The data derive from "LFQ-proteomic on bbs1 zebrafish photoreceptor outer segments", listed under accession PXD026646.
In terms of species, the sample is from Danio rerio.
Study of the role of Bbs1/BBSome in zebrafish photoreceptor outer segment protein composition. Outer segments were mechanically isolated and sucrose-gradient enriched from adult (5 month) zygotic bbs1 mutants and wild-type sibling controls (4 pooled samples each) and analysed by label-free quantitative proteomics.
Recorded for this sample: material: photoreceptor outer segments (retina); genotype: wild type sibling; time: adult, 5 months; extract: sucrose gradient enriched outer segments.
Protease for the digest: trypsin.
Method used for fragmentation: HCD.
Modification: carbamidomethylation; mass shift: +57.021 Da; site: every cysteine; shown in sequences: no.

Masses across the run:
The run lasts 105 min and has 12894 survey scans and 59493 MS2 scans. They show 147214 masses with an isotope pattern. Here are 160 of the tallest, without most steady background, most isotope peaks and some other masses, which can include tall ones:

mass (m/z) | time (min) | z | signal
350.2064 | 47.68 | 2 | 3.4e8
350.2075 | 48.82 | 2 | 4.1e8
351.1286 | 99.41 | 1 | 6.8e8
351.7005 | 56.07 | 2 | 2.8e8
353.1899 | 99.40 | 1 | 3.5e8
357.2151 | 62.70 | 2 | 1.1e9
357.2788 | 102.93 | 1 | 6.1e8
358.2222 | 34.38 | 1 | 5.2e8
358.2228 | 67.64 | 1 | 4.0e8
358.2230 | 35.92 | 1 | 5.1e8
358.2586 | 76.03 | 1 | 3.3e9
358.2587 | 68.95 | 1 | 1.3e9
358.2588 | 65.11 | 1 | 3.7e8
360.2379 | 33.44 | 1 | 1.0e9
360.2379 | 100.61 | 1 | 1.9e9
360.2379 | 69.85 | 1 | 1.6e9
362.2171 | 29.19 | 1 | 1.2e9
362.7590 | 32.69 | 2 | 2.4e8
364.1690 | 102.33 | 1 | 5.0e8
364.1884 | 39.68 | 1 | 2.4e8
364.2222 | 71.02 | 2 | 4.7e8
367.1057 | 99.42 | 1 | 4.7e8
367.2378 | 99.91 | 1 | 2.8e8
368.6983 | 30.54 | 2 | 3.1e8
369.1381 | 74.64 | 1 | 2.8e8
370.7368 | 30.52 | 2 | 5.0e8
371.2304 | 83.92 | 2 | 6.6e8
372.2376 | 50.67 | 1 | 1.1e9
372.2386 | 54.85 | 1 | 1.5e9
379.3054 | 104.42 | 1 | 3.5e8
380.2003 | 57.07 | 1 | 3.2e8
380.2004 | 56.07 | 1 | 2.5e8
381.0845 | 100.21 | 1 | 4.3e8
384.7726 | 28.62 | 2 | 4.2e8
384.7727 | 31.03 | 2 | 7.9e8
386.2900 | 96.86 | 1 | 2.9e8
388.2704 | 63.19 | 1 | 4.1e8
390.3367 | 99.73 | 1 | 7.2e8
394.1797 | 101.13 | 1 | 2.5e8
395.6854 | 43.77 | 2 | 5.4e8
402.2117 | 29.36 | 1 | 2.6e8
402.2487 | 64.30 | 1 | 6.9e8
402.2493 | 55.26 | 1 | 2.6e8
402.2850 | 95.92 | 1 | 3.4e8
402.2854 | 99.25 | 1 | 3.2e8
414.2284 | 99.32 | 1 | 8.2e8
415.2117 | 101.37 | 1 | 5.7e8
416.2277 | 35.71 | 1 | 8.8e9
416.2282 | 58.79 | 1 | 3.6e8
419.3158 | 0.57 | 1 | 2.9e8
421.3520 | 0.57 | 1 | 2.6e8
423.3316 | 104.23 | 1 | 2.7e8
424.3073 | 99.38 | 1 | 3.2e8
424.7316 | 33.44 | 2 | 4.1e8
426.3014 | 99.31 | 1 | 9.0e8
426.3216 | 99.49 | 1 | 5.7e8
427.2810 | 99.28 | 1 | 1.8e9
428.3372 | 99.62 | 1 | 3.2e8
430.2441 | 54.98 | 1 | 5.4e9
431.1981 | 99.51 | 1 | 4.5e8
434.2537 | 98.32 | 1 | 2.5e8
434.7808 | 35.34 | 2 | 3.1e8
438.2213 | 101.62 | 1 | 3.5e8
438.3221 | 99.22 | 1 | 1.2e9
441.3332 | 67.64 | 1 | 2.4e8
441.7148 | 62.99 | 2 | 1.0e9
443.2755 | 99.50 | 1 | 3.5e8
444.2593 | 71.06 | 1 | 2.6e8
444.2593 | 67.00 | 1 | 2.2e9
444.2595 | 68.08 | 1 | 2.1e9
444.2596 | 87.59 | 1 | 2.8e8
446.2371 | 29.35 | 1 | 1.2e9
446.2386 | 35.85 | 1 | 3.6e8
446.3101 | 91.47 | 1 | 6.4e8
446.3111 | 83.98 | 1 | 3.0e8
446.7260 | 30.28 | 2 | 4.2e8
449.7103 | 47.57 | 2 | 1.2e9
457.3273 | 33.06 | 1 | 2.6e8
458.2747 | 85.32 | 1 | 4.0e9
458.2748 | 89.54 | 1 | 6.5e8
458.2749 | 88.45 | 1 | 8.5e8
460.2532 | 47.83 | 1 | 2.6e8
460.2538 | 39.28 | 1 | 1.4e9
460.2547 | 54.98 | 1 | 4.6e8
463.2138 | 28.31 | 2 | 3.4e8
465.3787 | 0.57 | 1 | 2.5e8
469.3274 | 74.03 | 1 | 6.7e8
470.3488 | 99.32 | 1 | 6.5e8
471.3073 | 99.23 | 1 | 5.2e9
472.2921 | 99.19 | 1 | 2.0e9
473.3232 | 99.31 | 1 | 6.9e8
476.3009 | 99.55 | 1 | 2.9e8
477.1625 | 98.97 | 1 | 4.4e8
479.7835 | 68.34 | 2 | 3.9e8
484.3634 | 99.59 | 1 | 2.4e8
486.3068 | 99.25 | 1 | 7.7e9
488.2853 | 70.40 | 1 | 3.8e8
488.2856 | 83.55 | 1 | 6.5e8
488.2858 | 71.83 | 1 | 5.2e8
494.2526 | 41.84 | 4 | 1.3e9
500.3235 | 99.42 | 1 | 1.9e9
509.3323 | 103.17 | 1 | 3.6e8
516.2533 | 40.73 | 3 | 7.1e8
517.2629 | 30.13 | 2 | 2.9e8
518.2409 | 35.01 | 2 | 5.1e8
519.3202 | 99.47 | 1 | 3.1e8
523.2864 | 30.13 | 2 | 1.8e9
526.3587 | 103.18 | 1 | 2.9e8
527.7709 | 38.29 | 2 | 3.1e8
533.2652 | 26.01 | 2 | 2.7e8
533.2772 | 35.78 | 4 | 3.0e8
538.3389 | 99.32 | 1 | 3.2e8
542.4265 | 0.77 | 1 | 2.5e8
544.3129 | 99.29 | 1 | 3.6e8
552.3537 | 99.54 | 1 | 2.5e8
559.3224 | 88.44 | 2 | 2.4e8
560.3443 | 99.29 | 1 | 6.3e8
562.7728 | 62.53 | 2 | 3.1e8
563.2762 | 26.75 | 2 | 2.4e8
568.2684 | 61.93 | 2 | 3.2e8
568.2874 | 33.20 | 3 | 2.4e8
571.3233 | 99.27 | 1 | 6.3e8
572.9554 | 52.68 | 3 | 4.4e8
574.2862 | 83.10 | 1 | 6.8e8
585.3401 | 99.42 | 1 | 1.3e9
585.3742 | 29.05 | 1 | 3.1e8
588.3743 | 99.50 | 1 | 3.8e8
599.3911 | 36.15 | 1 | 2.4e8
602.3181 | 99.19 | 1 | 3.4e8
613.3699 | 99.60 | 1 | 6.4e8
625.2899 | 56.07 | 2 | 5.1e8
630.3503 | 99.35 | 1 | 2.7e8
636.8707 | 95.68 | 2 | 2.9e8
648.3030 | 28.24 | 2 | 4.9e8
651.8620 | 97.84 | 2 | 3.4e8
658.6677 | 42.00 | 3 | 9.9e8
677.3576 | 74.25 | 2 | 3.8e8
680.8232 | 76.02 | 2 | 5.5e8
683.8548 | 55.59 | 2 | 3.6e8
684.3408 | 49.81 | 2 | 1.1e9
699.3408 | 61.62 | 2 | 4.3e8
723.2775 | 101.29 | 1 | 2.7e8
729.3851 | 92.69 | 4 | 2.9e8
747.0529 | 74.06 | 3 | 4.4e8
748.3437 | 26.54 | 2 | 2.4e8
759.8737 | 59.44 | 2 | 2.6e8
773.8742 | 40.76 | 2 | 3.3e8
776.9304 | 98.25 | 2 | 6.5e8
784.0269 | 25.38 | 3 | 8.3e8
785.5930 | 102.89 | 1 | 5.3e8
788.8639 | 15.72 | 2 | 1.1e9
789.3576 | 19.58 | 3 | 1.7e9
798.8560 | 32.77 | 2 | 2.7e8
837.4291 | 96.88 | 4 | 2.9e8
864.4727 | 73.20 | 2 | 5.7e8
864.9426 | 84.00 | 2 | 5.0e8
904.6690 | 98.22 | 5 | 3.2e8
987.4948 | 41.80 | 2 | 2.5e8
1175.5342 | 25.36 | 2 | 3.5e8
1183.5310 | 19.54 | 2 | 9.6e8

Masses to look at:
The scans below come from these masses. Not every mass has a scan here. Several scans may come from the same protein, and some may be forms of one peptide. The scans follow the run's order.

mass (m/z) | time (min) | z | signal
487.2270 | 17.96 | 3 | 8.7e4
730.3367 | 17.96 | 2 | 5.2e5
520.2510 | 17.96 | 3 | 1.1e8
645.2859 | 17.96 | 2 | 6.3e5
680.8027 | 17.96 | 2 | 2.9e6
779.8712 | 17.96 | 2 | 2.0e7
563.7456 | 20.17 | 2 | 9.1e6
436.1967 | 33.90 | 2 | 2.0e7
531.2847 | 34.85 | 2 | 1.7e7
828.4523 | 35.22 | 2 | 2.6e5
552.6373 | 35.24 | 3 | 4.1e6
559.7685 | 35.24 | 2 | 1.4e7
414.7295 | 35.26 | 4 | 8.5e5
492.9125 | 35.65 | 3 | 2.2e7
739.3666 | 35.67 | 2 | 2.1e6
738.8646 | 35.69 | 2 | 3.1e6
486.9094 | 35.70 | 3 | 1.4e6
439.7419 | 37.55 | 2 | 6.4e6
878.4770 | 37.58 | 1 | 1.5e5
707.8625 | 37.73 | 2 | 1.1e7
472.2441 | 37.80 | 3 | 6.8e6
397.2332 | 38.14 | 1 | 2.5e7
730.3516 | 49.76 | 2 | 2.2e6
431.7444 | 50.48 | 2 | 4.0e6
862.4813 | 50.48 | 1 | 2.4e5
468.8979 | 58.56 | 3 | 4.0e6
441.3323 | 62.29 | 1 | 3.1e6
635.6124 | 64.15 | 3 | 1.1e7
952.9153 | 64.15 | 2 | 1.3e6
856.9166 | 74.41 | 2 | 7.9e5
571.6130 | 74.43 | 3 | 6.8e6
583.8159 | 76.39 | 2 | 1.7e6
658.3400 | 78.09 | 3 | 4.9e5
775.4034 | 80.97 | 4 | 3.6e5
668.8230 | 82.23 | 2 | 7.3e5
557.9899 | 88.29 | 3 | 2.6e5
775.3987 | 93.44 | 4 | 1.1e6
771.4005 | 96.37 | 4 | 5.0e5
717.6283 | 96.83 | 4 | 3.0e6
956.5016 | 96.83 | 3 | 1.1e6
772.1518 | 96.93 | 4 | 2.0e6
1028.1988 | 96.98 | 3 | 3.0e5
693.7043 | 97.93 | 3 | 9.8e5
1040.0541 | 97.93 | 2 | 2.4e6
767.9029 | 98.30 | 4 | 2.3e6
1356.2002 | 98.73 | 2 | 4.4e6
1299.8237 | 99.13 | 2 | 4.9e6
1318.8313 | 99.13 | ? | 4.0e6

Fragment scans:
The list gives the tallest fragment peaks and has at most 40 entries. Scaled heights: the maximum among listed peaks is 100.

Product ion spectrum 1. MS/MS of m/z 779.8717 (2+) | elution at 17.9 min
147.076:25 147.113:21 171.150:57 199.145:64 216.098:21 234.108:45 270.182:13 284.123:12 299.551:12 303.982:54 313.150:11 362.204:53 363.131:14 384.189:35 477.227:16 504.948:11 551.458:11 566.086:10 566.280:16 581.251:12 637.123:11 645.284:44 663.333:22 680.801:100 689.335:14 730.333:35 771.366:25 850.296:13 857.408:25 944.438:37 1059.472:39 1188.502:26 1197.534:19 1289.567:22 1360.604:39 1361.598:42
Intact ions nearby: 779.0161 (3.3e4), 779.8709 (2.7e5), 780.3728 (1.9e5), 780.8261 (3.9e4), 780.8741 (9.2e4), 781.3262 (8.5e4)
Sequence: VVATEDSGHSVDSGAK, 0.99
Fragment ions:
mz,ion
147.113,y1
171.150,a2
199.145,b2
216.098,internal SGA
270.182,b3
362.204,y4
477.227,y5
645.284,y13(2+)
663.333,y7
680.801,y14(2+)
730.333,y15(2+)
771.366,prec-17(2+)
857.408,y9
944.438,y10
1059.472,y11
1188.502,y12
1197.534,b12
1289.567,y13
1360.604,y14
1361.598,y14 13C

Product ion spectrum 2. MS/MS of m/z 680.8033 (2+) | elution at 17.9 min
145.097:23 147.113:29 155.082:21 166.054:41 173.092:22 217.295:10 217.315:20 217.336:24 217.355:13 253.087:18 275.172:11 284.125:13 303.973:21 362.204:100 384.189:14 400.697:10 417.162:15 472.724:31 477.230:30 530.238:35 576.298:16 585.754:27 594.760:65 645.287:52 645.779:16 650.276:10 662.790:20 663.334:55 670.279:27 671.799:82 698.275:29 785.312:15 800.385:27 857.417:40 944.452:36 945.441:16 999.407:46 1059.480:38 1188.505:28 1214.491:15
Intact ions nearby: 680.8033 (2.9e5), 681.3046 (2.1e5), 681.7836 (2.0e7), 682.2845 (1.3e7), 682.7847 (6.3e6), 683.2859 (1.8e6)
Compared with scan 1, this peptide measures about 198.14 Da lighter. The two peak together, so the shorter may have broken off the longer in the ion source. Recurring here: scan 1's y4, y5, y7, y9, y10, y11, y12 and y13(2+). Moved by the same mass: scan 1's b12 to 999.407 (b10 here).
Sequence: ATEDSGHSVDSGAK, 0.99
Fragment ions:
mz,ion
145.097,a2
147.113,y1
155.082,b2-18
173.092,b2
275.172,y3
284.125,b3-18
362.204,y4
400.697,y8(2+)
417.162,b4
472.724,y10(2+)
477.230,y5
530.238,y11(2+)
576.298,y6
585.754,y12-18(2+)
594.760,y12(2+)
645.287,y13(2+)
663.334,y7
670.279,a7
671.799,prec-18(2+)
698.275,b7
785.312,b8
800.385,y8
857.417,y9
944.452,y10
999.407,b10
1059.480,y11
1188.505,y12
1214.491,b13

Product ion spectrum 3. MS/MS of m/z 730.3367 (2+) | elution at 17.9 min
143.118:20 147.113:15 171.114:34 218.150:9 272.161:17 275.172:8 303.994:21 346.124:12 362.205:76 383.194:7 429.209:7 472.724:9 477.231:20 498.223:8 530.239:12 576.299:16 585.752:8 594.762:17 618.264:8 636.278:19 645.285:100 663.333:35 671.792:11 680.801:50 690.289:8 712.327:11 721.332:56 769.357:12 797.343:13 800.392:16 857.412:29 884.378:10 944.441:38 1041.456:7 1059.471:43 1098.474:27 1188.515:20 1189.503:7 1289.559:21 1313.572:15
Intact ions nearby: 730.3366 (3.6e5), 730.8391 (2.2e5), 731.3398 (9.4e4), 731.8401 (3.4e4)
Relative to scan 2, this peptide measures about 99.07 Da heavier. The two peak together, so the shorter may have broken off the longer in the ion source. The peaks in common include that scan's y9, y10, y10(2+), y11, y11(2+), y12, y12(2+) and y13(2+). Moved by the same mass: scan 2's b2 to 272.161 (b3 here), b7 to 797.343 (b8 here), b8 to 884.378 (b9 here), b10 to 1098.474 (b11 here), b13 to 1313.572 (b14 here).
Sequence: VATEDSGHSVDSGAK, 0.99
Fragment ions:
mz,ion
143.118,a2
147.113,y1
171.114,b2
218.150,y2
272.161,b3
275.172,y3
346.124,internal TED
362.205,y4
383.194,b4-18
429.209,y9(2+)
472.724,y10(2+)
477.231,y5
498.223,b5-18
530.239,y11(2+)
576.299,y6
585.752,y12-18(2+)
594.762,y12(2+)
636.278,y13-18(2+)
645.285,y13(2+)
663.333,y7
671.792,y14-18(2+)
680.801,y14(2+)
721.332,prec-18(2+)
797.343,b8
800.392,y8
857.412,y9
884.378,b9
944.441,y10
1041.456,y11-18
1059.471,y11
1098.474,b11
1188.515,y12
1289.559,y13
1313.572,b14

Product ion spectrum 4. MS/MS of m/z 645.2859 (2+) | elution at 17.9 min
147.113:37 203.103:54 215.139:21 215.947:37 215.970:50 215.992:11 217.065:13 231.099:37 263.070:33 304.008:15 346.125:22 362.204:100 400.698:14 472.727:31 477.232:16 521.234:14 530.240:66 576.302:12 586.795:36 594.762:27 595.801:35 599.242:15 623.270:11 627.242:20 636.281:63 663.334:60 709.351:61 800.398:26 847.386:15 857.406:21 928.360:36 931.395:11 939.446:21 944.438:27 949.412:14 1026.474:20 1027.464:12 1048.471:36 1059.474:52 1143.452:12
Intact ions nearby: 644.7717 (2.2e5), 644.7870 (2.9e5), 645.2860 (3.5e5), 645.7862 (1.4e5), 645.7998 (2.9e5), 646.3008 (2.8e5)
Compared with scan 2, this peptide measures about 71.03 Da lighter. The two peak together, so the shorter may have broken off the longer in the ion source. Shared peaks include scan 2's y8, y8(2+), y9, y10, y10(2+), y11, y11(2+) and y12(2+). Shifted by that mass: scan 2's b4 to 346.125 (b3 here), b7 to 627.242 (b6 here), b10 to 928.360 (b9 here), b13 to 1143.452 (b12 here).
Sequence: TEDSGHSVDSGAK, 0.99
Fragment ions:
mz,ion
147.113,y1
203.103,a2
231.099,b2
346.125,b3
362.204,y4
400.698,y8(2+)
472.727,y10(2+)
477.232,y5
521.234,y11-18(2+)
530.240,y11(2+)
576.302,y6
594.762,y12(2+)
599.242,a6
627.242,b6
636.281,prec-18(2+)
663.334,y7
800.398,y8
857.406,y9
928.360,b9
944.438,y10
1059.474,y11
1143.452,b12

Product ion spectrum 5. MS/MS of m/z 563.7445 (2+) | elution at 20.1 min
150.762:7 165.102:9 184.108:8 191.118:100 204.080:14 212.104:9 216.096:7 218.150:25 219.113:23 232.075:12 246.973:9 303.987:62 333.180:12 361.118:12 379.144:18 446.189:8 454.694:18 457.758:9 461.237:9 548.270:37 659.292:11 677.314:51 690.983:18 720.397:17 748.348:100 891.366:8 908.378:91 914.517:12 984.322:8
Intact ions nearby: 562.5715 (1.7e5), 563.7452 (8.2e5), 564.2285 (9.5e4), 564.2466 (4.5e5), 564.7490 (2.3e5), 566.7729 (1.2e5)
Sequence: AFCAESQDAK, 0.99
Fragment ions:
mz,ion
191.118,a2
204.080,internal CA-28
218.150,y2
219.113,b2
232.075,internal CA
333.180,y3
361.118,internal CAE
379.144,b3
454.694,y8(2+)
461.237,y4
548.270,y5
659.292,y6-18
677.314,y6
748.348,y7
908.378,y8

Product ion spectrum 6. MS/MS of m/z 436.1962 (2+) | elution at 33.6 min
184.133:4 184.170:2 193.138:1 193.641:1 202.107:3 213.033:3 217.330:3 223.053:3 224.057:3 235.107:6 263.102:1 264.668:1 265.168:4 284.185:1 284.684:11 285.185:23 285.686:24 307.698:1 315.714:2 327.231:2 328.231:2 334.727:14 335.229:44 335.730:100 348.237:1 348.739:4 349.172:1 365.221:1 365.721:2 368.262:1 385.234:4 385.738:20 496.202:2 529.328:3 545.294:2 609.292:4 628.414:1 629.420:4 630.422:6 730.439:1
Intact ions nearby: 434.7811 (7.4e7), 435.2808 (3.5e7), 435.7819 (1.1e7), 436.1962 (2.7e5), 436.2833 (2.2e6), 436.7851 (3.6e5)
Sequence: DFLM[Oxidation]SDK, 0.40
Fragment ions:
mz,ion
235.107,a2
263.102,b2
349.172,y3
496.202,y4
545.294,y5-64
609.292,y5

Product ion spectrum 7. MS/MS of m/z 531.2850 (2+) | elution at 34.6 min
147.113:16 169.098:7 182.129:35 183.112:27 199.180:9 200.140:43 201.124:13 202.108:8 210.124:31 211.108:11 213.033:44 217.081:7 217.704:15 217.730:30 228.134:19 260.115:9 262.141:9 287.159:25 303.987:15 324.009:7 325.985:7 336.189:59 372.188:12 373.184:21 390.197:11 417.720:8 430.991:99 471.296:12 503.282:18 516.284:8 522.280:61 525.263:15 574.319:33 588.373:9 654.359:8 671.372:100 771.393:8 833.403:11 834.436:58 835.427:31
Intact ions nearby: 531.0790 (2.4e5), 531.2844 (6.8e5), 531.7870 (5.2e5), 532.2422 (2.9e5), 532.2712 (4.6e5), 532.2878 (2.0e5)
Sequence: QVYPALQDK, 0.99
Fragment ions:
mz,ion
147.113,y1
169.098,internal PA
200.140,a2
210.124,b2-18
211.108,b2-17
228.134,b2
262.141,y2
336.189,y6(2+)
372.188,y3-18
373.184,b3-18
390.197,y3
417.720,y7(2+)
503.282,y4
522.280,prec-18(2+)
525.263,internal PALQD
574.319,y5
654.359,b6-18
671.372,y6
834.436,y7

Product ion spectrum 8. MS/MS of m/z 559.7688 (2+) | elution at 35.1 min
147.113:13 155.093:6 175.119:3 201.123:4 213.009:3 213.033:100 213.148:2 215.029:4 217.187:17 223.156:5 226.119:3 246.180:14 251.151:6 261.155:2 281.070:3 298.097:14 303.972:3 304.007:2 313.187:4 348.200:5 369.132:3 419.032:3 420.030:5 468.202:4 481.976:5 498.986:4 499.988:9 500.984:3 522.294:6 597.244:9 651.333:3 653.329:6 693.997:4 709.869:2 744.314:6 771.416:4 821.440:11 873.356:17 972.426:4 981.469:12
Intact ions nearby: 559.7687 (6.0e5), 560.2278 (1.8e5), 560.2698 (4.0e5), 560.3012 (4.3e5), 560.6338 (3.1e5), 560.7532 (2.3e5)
Sequence: HCAVEFEVK, 0.99
Fragment ions:
mz,ion
147.113,y1
246.180,y2
298.097,b2
369.132,b3
468.202,b4
522.294,y4
597.244,b5
651.333,y5
744.314,b6
821.440,y7
873.356,b7
972.426,b8
981.469,y8

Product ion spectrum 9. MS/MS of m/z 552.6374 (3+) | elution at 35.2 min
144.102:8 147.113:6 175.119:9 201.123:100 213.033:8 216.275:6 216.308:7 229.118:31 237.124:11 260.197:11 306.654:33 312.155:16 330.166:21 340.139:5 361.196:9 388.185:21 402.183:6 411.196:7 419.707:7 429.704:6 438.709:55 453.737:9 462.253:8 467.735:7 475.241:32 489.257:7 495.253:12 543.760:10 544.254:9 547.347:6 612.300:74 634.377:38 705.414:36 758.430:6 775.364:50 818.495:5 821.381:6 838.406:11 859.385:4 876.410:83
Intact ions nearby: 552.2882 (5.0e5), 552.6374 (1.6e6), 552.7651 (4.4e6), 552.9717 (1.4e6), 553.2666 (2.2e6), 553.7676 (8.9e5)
Sequence: LKHEDTNLASSSIIK, 0.95
Fragment ions:
mz,ion
147.113,y1
260.197,y2
411.196,b7-17(2+)
419.707,b7(2+)
467.735,b8-17(2+)
547.347,y5
634.377,y6
705.414,y7
818.495,y8
821.381,b7-17
838.406,b7

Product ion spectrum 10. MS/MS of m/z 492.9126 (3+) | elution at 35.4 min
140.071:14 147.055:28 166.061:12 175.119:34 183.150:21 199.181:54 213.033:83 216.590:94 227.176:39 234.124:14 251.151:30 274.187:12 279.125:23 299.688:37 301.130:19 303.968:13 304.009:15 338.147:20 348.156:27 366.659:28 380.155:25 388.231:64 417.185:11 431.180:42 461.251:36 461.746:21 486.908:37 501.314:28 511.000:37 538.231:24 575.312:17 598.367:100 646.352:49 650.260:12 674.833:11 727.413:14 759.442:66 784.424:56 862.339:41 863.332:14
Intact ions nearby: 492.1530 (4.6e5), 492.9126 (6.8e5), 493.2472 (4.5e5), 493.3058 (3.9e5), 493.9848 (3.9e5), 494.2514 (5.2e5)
Sequence: QTYYHGEPINVR, 0.99
Fragment ions:
mz,ion
175.119,y1
274.187,y2
299.688,y5(2+)
301.130,internal YH
338.147,b5-18(2+)
366.659,b6-18(2+)
388.231,y3
431.180,b7-18(2+)
461.251,y8(2+)
486.908,prec-18(3+)
501.314,y4
538.231,b4-18
598.367,y5
674.833,y11(2+)
727.413,y6
784.424,y7
862.339,b7-17

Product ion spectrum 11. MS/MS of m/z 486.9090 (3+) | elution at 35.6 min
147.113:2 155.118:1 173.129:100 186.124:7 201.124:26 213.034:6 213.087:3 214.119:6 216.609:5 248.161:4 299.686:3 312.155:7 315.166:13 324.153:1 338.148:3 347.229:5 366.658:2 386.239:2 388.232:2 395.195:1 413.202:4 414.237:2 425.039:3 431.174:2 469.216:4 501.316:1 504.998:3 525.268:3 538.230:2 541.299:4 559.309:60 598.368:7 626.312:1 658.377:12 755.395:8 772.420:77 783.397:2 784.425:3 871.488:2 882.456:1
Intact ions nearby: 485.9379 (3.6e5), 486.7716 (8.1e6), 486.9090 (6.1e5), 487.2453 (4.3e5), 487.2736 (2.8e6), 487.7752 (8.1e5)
Sequence: QT[Dehydrated]YYHGEPINVR, 0.25
Fragment ions:
mz,ion
299.686,y5(2+)
338.148,b5(2+)
366.658,b6(2+)
388.232,y3
431.174,b7(2+)
501.316,y4
538.230,b4
598.368,y5
784.425,y7

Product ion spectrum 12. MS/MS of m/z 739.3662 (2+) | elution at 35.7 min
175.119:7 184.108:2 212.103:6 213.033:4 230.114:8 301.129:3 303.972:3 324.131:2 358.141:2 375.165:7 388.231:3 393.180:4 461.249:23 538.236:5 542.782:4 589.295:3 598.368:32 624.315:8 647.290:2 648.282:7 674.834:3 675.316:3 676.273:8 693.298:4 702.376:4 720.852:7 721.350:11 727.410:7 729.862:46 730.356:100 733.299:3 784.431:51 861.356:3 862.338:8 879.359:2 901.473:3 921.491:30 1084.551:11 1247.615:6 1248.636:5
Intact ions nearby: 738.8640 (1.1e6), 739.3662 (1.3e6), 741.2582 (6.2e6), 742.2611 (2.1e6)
Sequence: QTYYHGEPINVR picked at isotope +1, 0.99
Fragment ions:
mz,ion
175.119,y1
212.103,b2-18
230.114,b2
301.129,internal YH
324.131,internal HGE
375.165,b3-18
388.231,y3
393.180,b3
461.249,y8(2+)
538.236,b4-18
542.782,y9(2+)
598.368,y5
624.315,y10(2+)
674.834,y11(2+)
676.273,b5-17
693.298,b5
727.410,y6
729.862,prec-18(2+)
730.356,prec-17(2+)
733.299,b6-17
784.431,y7
861.356,b7-18
862.338,b7-17
879.359,b7
921.491,y8
1084.551,y9
1247.615,y10

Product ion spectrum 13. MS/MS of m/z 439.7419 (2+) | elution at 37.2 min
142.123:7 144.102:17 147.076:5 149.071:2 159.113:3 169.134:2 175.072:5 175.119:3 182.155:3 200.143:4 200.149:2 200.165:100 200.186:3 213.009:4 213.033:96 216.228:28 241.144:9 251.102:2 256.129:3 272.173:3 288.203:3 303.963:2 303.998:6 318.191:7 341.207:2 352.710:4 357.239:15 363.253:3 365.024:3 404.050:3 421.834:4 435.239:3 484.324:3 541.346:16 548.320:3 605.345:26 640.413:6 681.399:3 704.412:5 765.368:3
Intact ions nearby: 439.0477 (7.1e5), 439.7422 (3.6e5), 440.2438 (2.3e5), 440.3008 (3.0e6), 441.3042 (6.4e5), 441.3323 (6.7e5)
Sequence: SSVGLM[Oxidation]IR, 0.90
Fragment ions:
mz,ion
147.076,a2
175.072,b2
175.119,y1
256.129,b3-18
288.203,y2
352.710,y6(2+)
435.239,y3
484.324,y4-64
541.346,y5-64
548.320,y4
605.345,y5
640.413,y6-64
704.412,y6

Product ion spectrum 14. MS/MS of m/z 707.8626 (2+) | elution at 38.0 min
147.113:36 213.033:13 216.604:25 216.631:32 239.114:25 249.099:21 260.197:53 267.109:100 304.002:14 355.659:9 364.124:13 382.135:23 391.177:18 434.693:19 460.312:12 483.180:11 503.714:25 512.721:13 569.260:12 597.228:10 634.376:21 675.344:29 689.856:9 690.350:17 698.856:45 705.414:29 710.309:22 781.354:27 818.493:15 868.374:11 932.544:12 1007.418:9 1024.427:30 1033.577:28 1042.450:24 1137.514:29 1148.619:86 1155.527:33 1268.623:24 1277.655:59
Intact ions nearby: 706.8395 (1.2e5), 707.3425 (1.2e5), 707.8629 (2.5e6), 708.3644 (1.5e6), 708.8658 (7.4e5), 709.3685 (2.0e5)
Against scan 9, the neutral mass is about 241.18 Da lighter. The peaks in common include scan 9's y1, y2, y6, y7 and y8. Moved by the same mass: scan 9's b7 to 597.228 (b5 here).
Sequence: HEDTNLASSSIIK, 0.99
Fragment ions:
mz,ion
147.113,y1
239.114,a2
249.099,b2-18
260.197,y2
267.109,b2
355.659,b6(2+)
364.124,b3-18
382.135,b3
391.177,b7(2+)
434.693,b8(2+)
460.312,y4
483.180,b4
512.721,b10-18(2+)
569.260,b11-18(2+)
597.228,b5
634.376,y6
698.856,prec-18(2+)
705.414,y7
710.309,b6
781.354,b7
818.493,y8
868.374,b8
932.544,y9
1024.427,b10-18
1033.577,y10
1042.450,b10
1137.514,b11-18
1148.619,y11
1155.527,b11
1268.623,b12
1277.655,y12

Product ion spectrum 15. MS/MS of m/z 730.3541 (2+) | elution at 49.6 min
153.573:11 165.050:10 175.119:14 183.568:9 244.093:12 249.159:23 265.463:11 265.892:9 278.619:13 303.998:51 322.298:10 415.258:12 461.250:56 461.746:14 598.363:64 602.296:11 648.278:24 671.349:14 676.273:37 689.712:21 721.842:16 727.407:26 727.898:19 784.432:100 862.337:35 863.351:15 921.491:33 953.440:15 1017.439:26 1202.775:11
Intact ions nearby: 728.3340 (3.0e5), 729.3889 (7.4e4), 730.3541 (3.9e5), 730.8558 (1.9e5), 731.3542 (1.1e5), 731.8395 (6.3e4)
Compared with scan 10, this peptide measures about 17.02 Da lighter. Shared peaks include scan 10's y1, y5, y6, y7 and y8(2+).
Sequence: [Gln->pyro-Glu]-QTYYHGEPINVR, 0.90
Fragment ions:
mz,ion
175.119,y1
461.250,y8(2+)
598.363,y5
648.278,a5
676.273,b5
721.842,prec-17(2+)
727.407,y6
784.432,y7
862.337,b7
921.491,y8

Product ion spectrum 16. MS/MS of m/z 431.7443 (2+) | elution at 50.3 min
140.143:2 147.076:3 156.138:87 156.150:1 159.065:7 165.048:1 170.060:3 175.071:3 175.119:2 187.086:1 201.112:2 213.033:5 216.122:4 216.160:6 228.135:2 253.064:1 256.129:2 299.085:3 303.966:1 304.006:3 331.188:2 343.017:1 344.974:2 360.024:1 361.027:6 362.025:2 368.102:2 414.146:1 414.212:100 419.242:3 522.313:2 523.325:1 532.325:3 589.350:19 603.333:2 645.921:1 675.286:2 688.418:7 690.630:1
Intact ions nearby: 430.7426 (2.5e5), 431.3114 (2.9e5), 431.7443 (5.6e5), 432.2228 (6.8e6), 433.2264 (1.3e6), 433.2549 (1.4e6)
Relative to scan 13, the neutral mass is about 16.00 Da lighter. Recurring here: that scan's b2 and y1. Shifted by that mass: that scan's y3 to 419.242, y4 to 532.325, y5 to 589.350, y6 to 688.418.
Sequence: SSVGLMIR, 0.90
Fragment ions:
mz,ion
147.076,a2
175.071,b2
175.119,y1
256.129,b3-18
419.242,y3
532.325,y4
589.350,y5
688.418,y6

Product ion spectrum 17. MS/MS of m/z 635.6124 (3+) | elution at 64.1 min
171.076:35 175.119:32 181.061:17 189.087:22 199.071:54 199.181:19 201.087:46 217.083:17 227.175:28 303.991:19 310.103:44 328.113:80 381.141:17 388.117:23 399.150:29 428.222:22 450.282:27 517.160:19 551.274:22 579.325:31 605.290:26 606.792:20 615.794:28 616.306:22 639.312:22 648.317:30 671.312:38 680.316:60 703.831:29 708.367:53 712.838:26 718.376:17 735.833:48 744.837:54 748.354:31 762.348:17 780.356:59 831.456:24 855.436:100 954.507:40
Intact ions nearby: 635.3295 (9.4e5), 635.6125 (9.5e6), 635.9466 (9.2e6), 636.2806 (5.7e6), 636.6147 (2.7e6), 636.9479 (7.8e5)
Sequence: ESEAEEEM[Oxidation]VFEEFKR, 0.99
Fragment ions:
mz,ion
175.119,y1
189.087,a2
199.071,b2-18
201.087,internal EA
217.083,b2
328.113,b3-18
399.150,b4-18
428.222,y6(2+)
450.282,y3
551.274,y8(2+)
579.325,y4
606.792,y9-18(2+)
615.794,y9(2+)
648.317,y10-64(2+)
671.312,y10-18(2+)
680.316,y10(2+)
708.367,y5
712.838,y11-64(2+)
735.833,y11-18(2+)
744.837,y11(2+)
748.354,y12-64(2+)
780.356,y12(2+)
855.436,y6
954.507,y7

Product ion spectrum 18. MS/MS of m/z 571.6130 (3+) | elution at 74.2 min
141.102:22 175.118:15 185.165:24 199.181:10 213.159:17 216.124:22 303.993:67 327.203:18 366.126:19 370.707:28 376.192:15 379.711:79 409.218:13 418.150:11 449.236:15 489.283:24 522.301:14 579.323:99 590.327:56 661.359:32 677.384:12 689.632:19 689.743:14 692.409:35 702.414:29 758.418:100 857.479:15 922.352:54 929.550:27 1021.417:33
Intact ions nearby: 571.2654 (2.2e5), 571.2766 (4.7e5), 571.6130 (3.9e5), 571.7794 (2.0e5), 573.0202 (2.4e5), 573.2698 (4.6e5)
Sequence: YGRDDDAEVLGISFR, 0.90
Fragment ions:
mz,ion
175.118,y1
409.218,y3
522.301,y4
579.323,y5
692.409,y6
922.352,b8
1021.417,b9

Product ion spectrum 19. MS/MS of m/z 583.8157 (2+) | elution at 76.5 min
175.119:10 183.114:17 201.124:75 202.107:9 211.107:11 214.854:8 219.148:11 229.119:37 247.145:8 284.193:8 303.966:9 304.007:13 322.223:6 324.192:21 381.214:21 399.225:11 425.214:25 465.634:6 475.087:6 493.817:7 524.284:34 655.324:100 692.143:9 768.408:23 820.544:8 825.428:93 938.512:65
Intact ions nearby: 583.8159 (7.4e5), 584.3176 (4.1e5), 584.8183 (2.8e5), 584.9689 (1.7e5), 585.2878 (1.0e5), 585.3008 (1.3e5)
Sequence: EVLGIMVSYR, 0.99
Fragment ions:
mz,ion
175.119,y1
201.124,a2
211.107,b2-18
229.119,b2
324.192,b3-18
381.214,b4-18
399.225,b4
425.214,y3
524.284,y4
655.324,y5
768.408,y6
825.428,y7
938.512,y8

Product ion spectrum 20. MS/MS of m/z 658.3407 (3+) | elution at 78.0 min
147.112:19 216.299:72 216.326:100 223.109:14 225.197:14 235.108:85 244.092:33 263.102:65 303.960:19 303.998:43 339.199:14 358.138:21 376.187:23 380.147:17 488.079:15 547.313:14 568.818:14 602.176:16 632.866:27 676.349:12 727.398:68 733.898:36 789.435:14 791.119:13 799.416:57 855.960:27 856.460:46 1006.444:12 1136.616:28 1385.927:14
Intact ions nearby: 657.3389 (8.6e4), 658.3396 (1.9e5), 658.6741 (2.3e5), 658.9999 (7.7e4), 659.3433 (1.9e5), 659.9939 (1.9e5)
Sequence: DFLMSDKPLHLEASLEK, 0.99
Fragment ions:
mz,ion
147.112,y1
235.108,a2
263.102,b2
376.187,b3
547.313,y5
568.818,y10(2+)
632.866,y11(2+)
676.349,y6
733.898,y13(2+)
789.435,y7
799.416,y14(2+)
855.960,y15(2+)
856.460,y15(2+) 13C

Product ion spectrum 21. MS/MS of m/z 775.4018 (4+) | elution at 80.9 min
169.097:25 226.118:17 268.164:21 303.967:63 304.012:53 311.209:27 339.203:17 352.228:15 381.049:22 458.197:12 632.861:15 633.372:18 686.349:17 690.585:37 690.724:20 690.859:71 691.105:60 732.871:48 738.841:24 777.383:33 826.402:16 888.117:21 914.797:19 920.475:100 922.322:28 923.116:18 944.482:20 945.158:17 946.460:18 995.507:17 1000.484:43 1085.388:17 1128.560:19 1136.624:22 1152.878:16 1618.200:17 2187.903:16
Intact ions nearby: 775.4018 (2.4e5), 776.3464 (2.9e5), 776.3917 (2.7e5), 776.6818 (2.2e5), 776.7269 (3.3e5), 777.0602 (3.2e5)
Sequence: LGPAPSVETTRDFLM[Oxidation]SDKPLHLEASLEK picked at isotope +1, 0.80
Fragment ions:
mz,ion
226.118,internal GPA
268.164,b3
311.209,a4
339.203,b4
632.861,y11(2+)
686.349,b13(2+)
888.117,y23(3+)
920.475,y24(3+)
995.507,y27(3+)
1136.624,y10

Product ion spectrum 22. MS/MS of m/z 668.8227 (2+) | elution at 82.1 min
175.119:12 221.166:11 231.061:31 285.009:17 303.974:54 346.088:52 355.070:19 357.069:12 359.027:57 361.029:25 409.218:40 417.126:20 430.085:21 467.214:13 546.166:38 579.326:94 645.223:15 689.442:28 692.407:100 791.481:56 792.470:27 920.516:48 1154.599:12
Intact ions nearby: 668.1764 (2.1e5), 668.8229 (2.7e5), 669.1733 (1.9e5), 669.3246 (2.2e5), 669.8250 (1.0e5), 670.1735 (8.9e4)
Against scan 18, the neutral mass is about 376.19 Da lighter. Recurring here: scan 18's y1, y3, y5 and y6. Moved by the same mass: scan 18's b8 to 546.166 (b5 here).
Sequence: DDDAEVLGISFR, 0.99
Fragment ions:
mz,ion
175.119,y1
231.061,b2
346.088,b3
409.218,y3
417.126,b4
546.166,b5
579.326,y5
692.407,y6
791.481,y7
920.516,y8

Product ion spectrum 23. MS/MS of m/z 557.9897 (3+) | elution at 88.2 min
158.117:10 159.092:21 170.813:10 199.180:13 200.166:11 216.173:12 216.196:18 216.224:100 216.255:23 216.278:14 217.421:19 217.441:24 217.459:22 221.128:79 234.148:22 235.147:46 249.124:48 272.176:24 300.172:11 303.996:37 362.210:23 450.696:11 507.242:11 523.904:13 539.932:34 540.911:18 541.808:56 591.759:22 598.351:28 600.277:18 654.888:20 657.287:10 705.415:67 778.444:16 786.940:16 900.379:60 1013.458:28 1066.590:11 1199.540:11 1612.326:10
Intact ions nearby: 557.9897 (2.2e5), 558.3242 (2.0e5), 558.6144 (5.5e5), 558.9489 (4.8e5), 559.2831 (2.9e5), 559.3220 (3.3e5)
Sequence: VYTLLPLLANNRER, 0.90
Fragment ions:
mz,ion
235.147,a2
541.808,y9(2+)
598.351,y10(2+)
654.888,y11(2+)
705.415,y12(2+)
778.444,y13-17(2+)
786.940,y13(2+)

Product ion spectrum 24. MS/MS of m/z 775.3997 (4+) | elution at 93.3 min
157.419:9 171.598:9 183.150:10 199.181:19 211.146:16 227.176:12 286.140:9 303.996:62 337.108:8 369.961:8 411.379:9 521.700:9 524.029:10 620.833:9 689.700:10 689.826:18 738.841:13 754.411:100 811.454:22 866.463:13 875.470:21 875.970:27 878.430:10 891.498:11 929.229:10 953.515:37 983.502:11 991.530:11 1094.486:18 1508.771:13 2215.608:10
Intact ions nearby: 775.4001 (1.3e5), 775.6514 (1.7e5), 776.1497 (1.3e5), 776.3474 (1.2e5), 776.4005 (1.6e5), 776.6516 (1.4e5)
Sequence: LIVGGM[Oxidation]M[Oxidation]GSSEVGVELPFQLMHPKPDAVK, 0.60
Fragment ions:
mz,ion
183.150,internal LP-28
199.181,a2
211.146,internal LP
227.176,b2
286.140,internal EVG
754.411,y13(2+)
866.463,y15-18(2+)
875.470,y15(2+)
875.970,y15(2+) 13C
891.498,y8
953.515,y17(2+)
1094.486,b11

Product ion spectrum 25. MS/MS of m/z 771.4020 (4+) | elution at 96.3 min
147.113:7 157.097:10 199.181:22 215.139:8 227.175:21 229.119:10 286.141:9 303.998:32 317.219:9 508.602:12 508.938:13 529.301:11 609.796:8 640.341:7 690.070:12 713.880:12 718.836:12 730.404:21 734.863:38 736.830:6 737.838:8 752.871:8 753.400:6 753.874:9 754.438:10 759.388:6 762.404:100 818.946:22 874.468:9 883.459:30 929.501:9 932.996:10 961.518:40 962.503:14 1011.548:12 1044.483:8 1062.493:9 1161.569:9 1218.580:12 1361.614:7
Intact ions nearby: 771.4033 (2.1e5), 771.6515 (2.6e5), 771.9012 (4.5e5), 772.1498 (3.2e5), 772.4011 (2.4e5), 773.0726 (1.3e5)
Sequence: LIVGGMMGSSEVGVELPFQLM[Oxidation]HPKPDAVK, 0.99
Fragment ions:
mz,ion
147.113,y1
157.097,internal VG
199.181,a2
227.175,b2
229.119,internal EV
286.141,internal EVG
317.219,y3
508.602,y13(3+)
508.938,y13(3+) 13C
529.301,y5
640.341,y11(2+)
713.880,y12(2+)
730.404,y13-64(2+)
753.400,y13-18(2+)
754.438,y7
759.388,b8
762.404,y13(2+)
818.946,y14(2+)
874.468,y8-17
883.459,y15(2+)
932.996,y16(2+)
961.518,y17(2+)
1044.483,b11-18
1062.493,b11
1161.569,b12
1218.580,b13

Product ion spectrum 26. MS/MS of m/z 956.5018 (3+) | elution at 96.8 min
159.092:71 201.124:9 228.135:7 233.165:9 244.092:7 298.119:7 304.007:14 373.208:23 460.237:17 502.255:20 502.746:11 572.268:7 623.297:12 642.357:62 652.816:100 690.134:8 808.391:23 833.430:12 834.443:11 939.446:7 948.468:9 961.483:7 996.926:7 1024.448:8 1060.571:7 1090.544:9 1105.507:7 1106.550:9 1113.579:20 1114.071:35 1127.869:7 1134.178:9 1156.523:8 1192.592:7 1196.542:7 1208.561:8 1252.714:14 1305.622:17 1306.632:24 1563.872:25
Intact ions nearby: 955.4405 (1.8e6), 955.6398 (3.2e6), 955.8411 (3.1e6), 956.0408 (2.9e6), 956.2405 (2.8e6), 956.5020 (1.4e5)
Sequence: RDFVDRVDSVDPVDGVILIDPEQLR, 0.60
Fragment ions:
mz,ion
502.255,b8(2+)
642.357,y5
652.816,b11(2+)
808.391,b14(2+)
1090.544,b9
1113.579,b20(2+)
1252.714,y11
1563.872,y14

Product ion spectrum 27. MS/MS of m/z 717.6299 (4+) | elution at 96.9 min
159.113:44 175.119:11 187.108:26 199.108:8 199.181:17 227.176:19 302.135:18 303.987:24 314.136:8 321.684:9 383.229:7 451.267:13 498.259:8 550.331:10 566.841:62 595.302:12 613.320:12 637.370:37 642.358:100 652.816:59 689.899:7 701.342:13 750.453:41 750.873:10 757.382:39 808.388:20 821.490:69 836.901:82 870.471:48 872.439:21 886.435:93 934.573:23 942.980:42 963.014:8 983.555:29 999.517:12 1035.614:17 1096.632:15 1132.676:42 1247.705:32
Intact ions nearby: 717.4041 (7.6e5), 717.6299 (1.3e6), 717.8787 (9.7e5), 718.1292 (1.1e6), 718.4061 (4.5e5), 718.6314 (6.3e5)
Sequence: RDFVDRVDSVDPVDGVILIDPEQLR, 0.99
Fragment ions:
mz,ion
159.113,internal SV-28
175.119,y1
187.108,internal SV
199.181,internal IL-28
227.176,internal IL
302.135,internal VDS
321.684,y5(2+)
595.302,b10(2+)
642.358,y5
652.816,b11(2+)
701.342,b12(2+)
750.873,b13(2+)
757.382,y6
808.388,b14(2+)
836.901,b15(2+)
870.471,y7
886.435,b16(2+)
942.980,b17(2+)
983.555,y8
999.517,b18(2+)
1096.632,y9

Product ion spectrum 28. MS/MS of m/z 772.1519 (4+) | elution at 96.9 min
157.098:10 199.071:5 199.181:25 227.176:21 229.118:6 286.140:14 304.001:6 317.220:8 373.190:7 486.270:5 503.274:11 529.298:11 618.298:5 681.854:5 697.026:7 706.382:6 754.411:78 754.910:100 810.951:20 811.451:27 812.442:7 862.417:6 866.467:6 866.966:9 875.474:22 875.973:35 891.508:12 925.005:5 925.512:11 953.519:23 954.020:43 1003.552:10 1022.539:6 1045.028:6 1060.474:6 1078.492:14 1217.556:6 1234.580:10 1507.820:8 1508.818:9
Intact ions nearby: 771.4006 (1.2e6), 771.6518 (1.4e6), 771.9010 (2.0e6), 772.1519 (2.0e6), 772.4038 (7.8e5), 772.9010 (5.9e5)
Sequence: LIVGGMM[Oxidation]GSSEVGVELPFQLMHPKPDAVK picked at isotope +3, 0.45; LIVGGM[Oxidation]MGSSEVGVELPFQLMHPKPDAVK picked at isotope +3, 0.45
Localization is not certain.
Fragment ions for the leading candidate:
mz,ion
157.098,internal VG
199.181,a2
227.176,b2
229.118,internal EV
286.140,internal EVG
317.220,y3
373.190,internal PFQ
486.270,internal LPFQ
503.274,y13(3+)
529.298,y5
754.411,y13(2+)
754.910,y13(2+) 13C
810.951,y14(2+)
811.451,y14(2+) 13C
862.417,b9
866.467,y15-18(2+)
866.966,y15-17(2+)
875.474,y15(2+)
875.973,y15(2+) 13C
891.508,y8
925.005,y16(2+)
925.512,y16(2+) 13C
953.519,y17(2+)
954.020,y17(2+) 13C
1022.539,y9
1060.474,b11-18
1078.492,b11
1234.580,b13
1507.820,y13
1508.818,y13 13C

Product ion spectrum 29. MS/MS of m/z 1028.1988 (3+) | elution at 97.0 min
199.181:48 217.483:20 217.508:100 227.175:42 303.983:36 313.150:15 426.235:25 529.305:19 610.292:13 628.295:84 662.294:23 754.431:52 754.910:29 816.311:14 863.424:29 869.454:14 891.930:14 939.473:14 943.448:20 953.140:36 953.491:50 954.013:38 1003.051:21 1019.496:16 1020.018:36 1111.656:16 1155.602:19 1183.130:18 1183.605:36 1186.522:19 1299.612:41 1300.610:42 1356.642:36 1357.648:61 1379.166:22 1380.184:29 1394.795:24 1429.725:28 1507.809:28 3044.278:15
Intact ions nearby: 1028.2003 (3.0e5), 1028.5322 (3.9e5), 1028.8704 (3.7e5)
The same neutral mass as scan 25, in a different charge state. A modification may sit on another residue here, which would move the fragments between the two sites. The peaks in common include scan 25's b2, y5 and y7.
Sequence: LIVGGMM[Oxidation]GSSEVGVELPFQLMHPKPDAVK, 0.50; LIVGGM[Oxidation]MGSSEVGVELPFQLMHPKPDAVK, 0.40
Localization is not certain.
Fragment ions for the leading candidate:
mz,ion
199.181,a2
227.175,b2
529.305,y5
754.431,y7
1003.051,y18(2+)
1183.130,y22(2+)
1379.166,y26(2+)
1507.809,y13

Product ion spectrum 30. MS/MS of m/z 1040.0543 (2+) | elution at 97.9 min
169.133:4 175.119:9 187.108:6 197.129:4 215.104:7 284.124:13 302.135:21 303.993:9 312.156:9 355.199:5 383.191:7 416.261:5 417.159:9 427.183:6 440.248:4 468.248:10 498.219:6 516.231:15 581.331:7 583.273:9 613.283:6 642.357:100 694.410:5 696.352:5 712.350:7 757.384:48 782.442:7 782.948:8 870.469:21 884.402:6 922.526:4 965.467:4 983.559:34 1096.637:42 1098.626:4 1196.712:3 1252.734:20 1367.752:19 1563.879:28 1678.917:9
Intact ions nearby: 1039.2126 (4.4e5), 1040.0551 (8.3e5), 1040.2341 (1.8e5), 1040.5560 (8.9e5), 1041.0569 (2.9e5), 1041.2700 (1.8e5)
Relative to scan 27, the neutral mass is about 788.40 Da lighter. Recurring here: scan 27's y1, y5, y6, y7, y8 and y9.
Sequence: VDSVDPVDGVILIDPEQLR, 0.99
Fragment ions:
mz,ion
169.133,internal PV-28
175.119,y1
187.108,a2
197.129,internal PV
215.104,b2
284.124,b3-18
302.135,b3
312.156,internal VDP
383.191,b4-18
416.261,y3
417.159,internal DSVD
427.183,internal DPVD
468.248,internal PEQL
498.219,b5-18
516.231,b5
581.331,internal PVDGVI
613.283,b6
642.357,y5
712.350,b7
757.384,y6
782.442,y14(2+)
782.948,y14(2+) 13C
870.469,y7
884.402,b9
965.467,b10-18
983.559,y8
1096.637,y9
1252.734,y11
1367.752,y12
1563.879,y14
1678.917,y15

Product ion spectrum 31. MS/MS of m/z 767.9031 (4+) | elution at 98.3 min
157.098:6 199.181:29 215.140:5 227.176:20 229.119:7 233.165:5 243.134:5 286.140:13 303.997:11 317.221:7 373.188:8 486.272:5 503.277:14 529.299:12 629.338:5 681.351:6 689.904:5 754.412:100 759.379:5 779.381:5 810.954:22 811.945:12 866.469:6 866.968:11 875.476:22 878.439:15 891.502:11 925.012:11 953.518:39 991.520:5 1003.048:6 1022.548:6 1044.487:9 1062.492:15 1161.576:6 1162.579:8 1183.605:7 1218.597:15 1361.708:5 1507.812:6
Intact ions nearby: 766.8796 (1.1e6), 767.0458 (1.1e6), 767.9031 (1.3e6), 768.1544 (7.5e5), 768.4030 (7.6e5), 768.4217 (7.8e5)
Sequence: LIVGGMMGSSEVGVELPFQLMHPKPDAVK picked at isotope +2, 0.90
Fragment ions:
mz,ion
157.098,internal VG
199.181,a2
215.140,internal EL-28
227.176,b2
229.119,internal EV
243.134,internal EL
286.140,internal EVG
317.221,y3
373.188,internal PFQ
486.272,internal LPFQ
503.277,y13(3+)
529.299,y5
754.412,y13(2+)
810.954,y14(2+)
866.469,y15-18(2+)
866.968,y15-17(2+)
875.476,y15(2+)
891.502,y8
925.012,y16(2+)
953.518,y17(2+)
1003.048,y18(2+)
1022.548,y9
1044.487,b11-18
1062.492,b11
1161.576,b12
1162.579,b12 13C
1218.597,b13
1507.812,y13

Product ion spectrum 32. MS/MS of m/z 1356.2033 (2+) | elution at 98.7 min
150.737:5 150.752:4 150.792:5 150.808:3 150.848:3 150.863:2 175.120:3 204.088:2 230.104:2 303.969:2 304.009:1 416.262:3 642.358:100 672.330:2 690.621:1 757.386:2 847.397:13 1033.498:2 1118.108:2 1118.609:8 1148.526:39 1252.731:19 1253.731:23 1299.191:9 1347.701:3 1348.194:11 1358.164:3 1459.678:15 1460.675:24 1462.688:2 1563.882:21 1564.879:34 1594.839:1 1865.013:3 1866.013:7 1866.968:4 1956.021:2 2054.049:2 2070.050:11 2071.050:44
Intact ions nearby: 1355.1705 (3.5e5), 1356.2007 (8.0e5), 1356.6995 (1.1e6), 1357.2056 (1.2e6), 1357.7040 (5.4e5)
Against scan 27, this peptide measures about 156.10 Da lighter. Shared peaks include scan 27's y1, y5 and y6.
Sequence: DFVDRVDSVDPVDGVILIDPEQLR, 0.90
Fragment ions:
mz,ion
175.120,y1
416.262,y3
642.358,y5
757.386,y6
847.397,b7
1033.498,b9
1118.108,y20(2+)
1148.526,b10
1252.731,y11
1253.731,y11 13C
1347.701,prec-17(2+)
1459.678,b13
1460.675,b13 13C
1563.882,y14
1564.879,y14 13C
1865.013,y17
2070.050,b19

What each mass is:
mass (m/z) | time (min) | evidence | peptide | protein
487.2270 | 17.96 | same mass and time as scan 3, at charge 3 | VATEDSGHSVDSGAK | saga
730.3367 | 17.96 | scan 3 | VATEDSGHSVDSGAK | saga
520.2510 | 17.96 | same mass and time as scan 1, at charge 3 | VVATEDSGHSVDSGAK | saga
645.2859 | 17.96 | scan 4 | TEDSGHSVDSGAK | saga
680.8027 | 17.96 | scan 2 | ATEDSGHSVDSGAK | saga
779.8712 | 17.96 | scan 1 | VVATEDSGHSVDSGAK | saga
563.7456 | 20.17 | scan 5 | AFCAESQDAK | saga
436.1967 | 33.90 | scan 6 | DFLM[Oxidation]SDK (only a guess) | saga, if the peptide is right
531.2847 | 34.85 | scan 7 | QVYPALQDK | saga
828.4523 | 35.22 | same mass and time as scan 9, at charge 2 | LKHEDTNLASSSIIK | saga
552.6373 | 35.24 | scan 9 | LKHEDTNLASSSIIK | saga
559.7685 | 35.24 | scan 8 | HCAVEFEVK | saga
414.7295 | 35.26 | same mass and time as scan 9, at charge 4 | LKHEDTNLASSSIIK | saga
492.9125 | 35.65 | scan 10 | QTYYHGEPINVR | saga
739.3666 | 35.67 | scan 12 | QTYYHGEPINVR picked at isotope +1 | saga
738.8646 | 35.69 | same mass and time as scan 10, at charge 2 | QTYYHGEPINVR | saga
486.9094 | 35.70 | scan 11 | QT[Dehydrated]YYHGEPINVR (only a guess) | saga, if the peptide is right
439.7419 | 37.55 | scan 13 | SSVGLM[Oxidation]IR | saga
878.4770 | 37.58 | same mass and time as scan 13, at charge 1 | SSVGLM[Oxidation]IR | saga
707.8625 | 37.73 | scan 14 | HEDTNLASSSIIK | saga
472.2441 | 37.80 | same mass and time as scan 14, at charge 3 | HEDTNLASSSIIK | saga
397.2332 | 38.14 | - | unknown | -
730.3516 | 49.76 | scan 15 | [Gln->pyro-Glu]-QTYYHGEPINVR | saga
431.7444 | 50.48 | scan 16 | SSVGLMIR | saga
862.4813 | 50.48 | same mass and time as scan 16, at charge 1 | SSVGLMIR | saga
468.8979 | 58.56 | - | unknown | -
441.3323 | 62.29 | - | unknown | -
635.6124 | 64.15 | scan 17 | ESEAEEEM[Oxidation]VFEEFKR | saga
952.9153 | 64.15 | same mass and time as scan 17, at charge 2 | ESEAEEEM[Oxidation]VFEEFKR | saga
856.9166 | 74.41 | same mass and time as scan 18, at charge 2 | YGRDDDAEVLGISFR | saga
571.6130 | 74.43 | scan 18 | YGRDDDAEVLGISFR | saga
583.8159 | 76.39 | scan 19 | EVLGIMVSYR | saga
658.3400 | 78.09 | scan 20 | DFLMSDKPLHLEASLEK | saga
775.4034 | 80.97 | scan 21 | LGPAPSVETTRDFLM[Oxidation]SDKPLHLEASLEK picked at isotope +1 (uncertain) | saga, if the peptide is right
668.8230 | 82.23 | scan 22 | DDDAEVLGISFR | saga
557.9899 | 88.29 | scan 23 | VYTLLPLLANNRER | saga
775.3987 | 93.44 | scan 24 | LIVGGM[Oxidation]M[Oxidation]GSSEVGVELPFQLMHPKPDAVK (uncertain) | saga, if the peptide is right
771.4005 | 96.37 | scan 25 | LIVGGMMGSSEVGVELPFQLM[Oxidation]HPKPDAVK | saga
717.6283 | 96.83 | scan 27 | RDFVDRVDSVDPVDGVILIDPEQLR | saga
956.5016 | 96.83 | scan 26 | RDFVDRVDSVDPVDGVILIDPEQLR (uncertain) | saga, if the peptide is right
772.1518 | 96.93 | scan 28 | LIVGGMM[Oxidation]GSSEVGVELPFQLMHPKPDAVK picked at isotope +3 (site uncertain) | saga
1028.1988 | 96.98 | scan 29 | LIVGGMM[Oxidation]GSSEVGVELPFQLMHPKPDAVK (site uncertain) | saga
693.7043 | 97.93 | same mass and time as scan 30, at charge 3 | VDSVDPVDGVILIDPEQLR | saga
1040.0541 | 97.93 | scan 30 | VDSVDPVDGVILIDPEQLR | saga
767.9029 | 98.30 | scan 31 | LIVGGMMGSSEVGVELPFQLMHPKPDAVK picked at isotope +2 | saga
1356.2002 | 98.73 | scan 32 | DFVDRVDSVDPVDGVILIDPEQLR | saga
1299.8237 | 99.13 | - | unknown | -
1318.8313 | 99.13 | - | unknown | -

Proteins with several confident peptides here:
- Scans 1, 2, 3, 4, 5, 7, 8, 9, 10, 12, 13, 14, 15, 16, 17, 18, 19, 20, 22, 23, 25, 27, 28, 29, 30, 31 and 32: 21 peptides of S-arrestin (saga, Q6NUV2). These scans cover residues 24-48, 62-76, 85-93, 140-158, 163-170, 190-218, 253-268, 272-285, 294-308, 314-323 and 328-371 of its 392 residues. Scans 6, 11, 21, 24 and 26 may belong here too.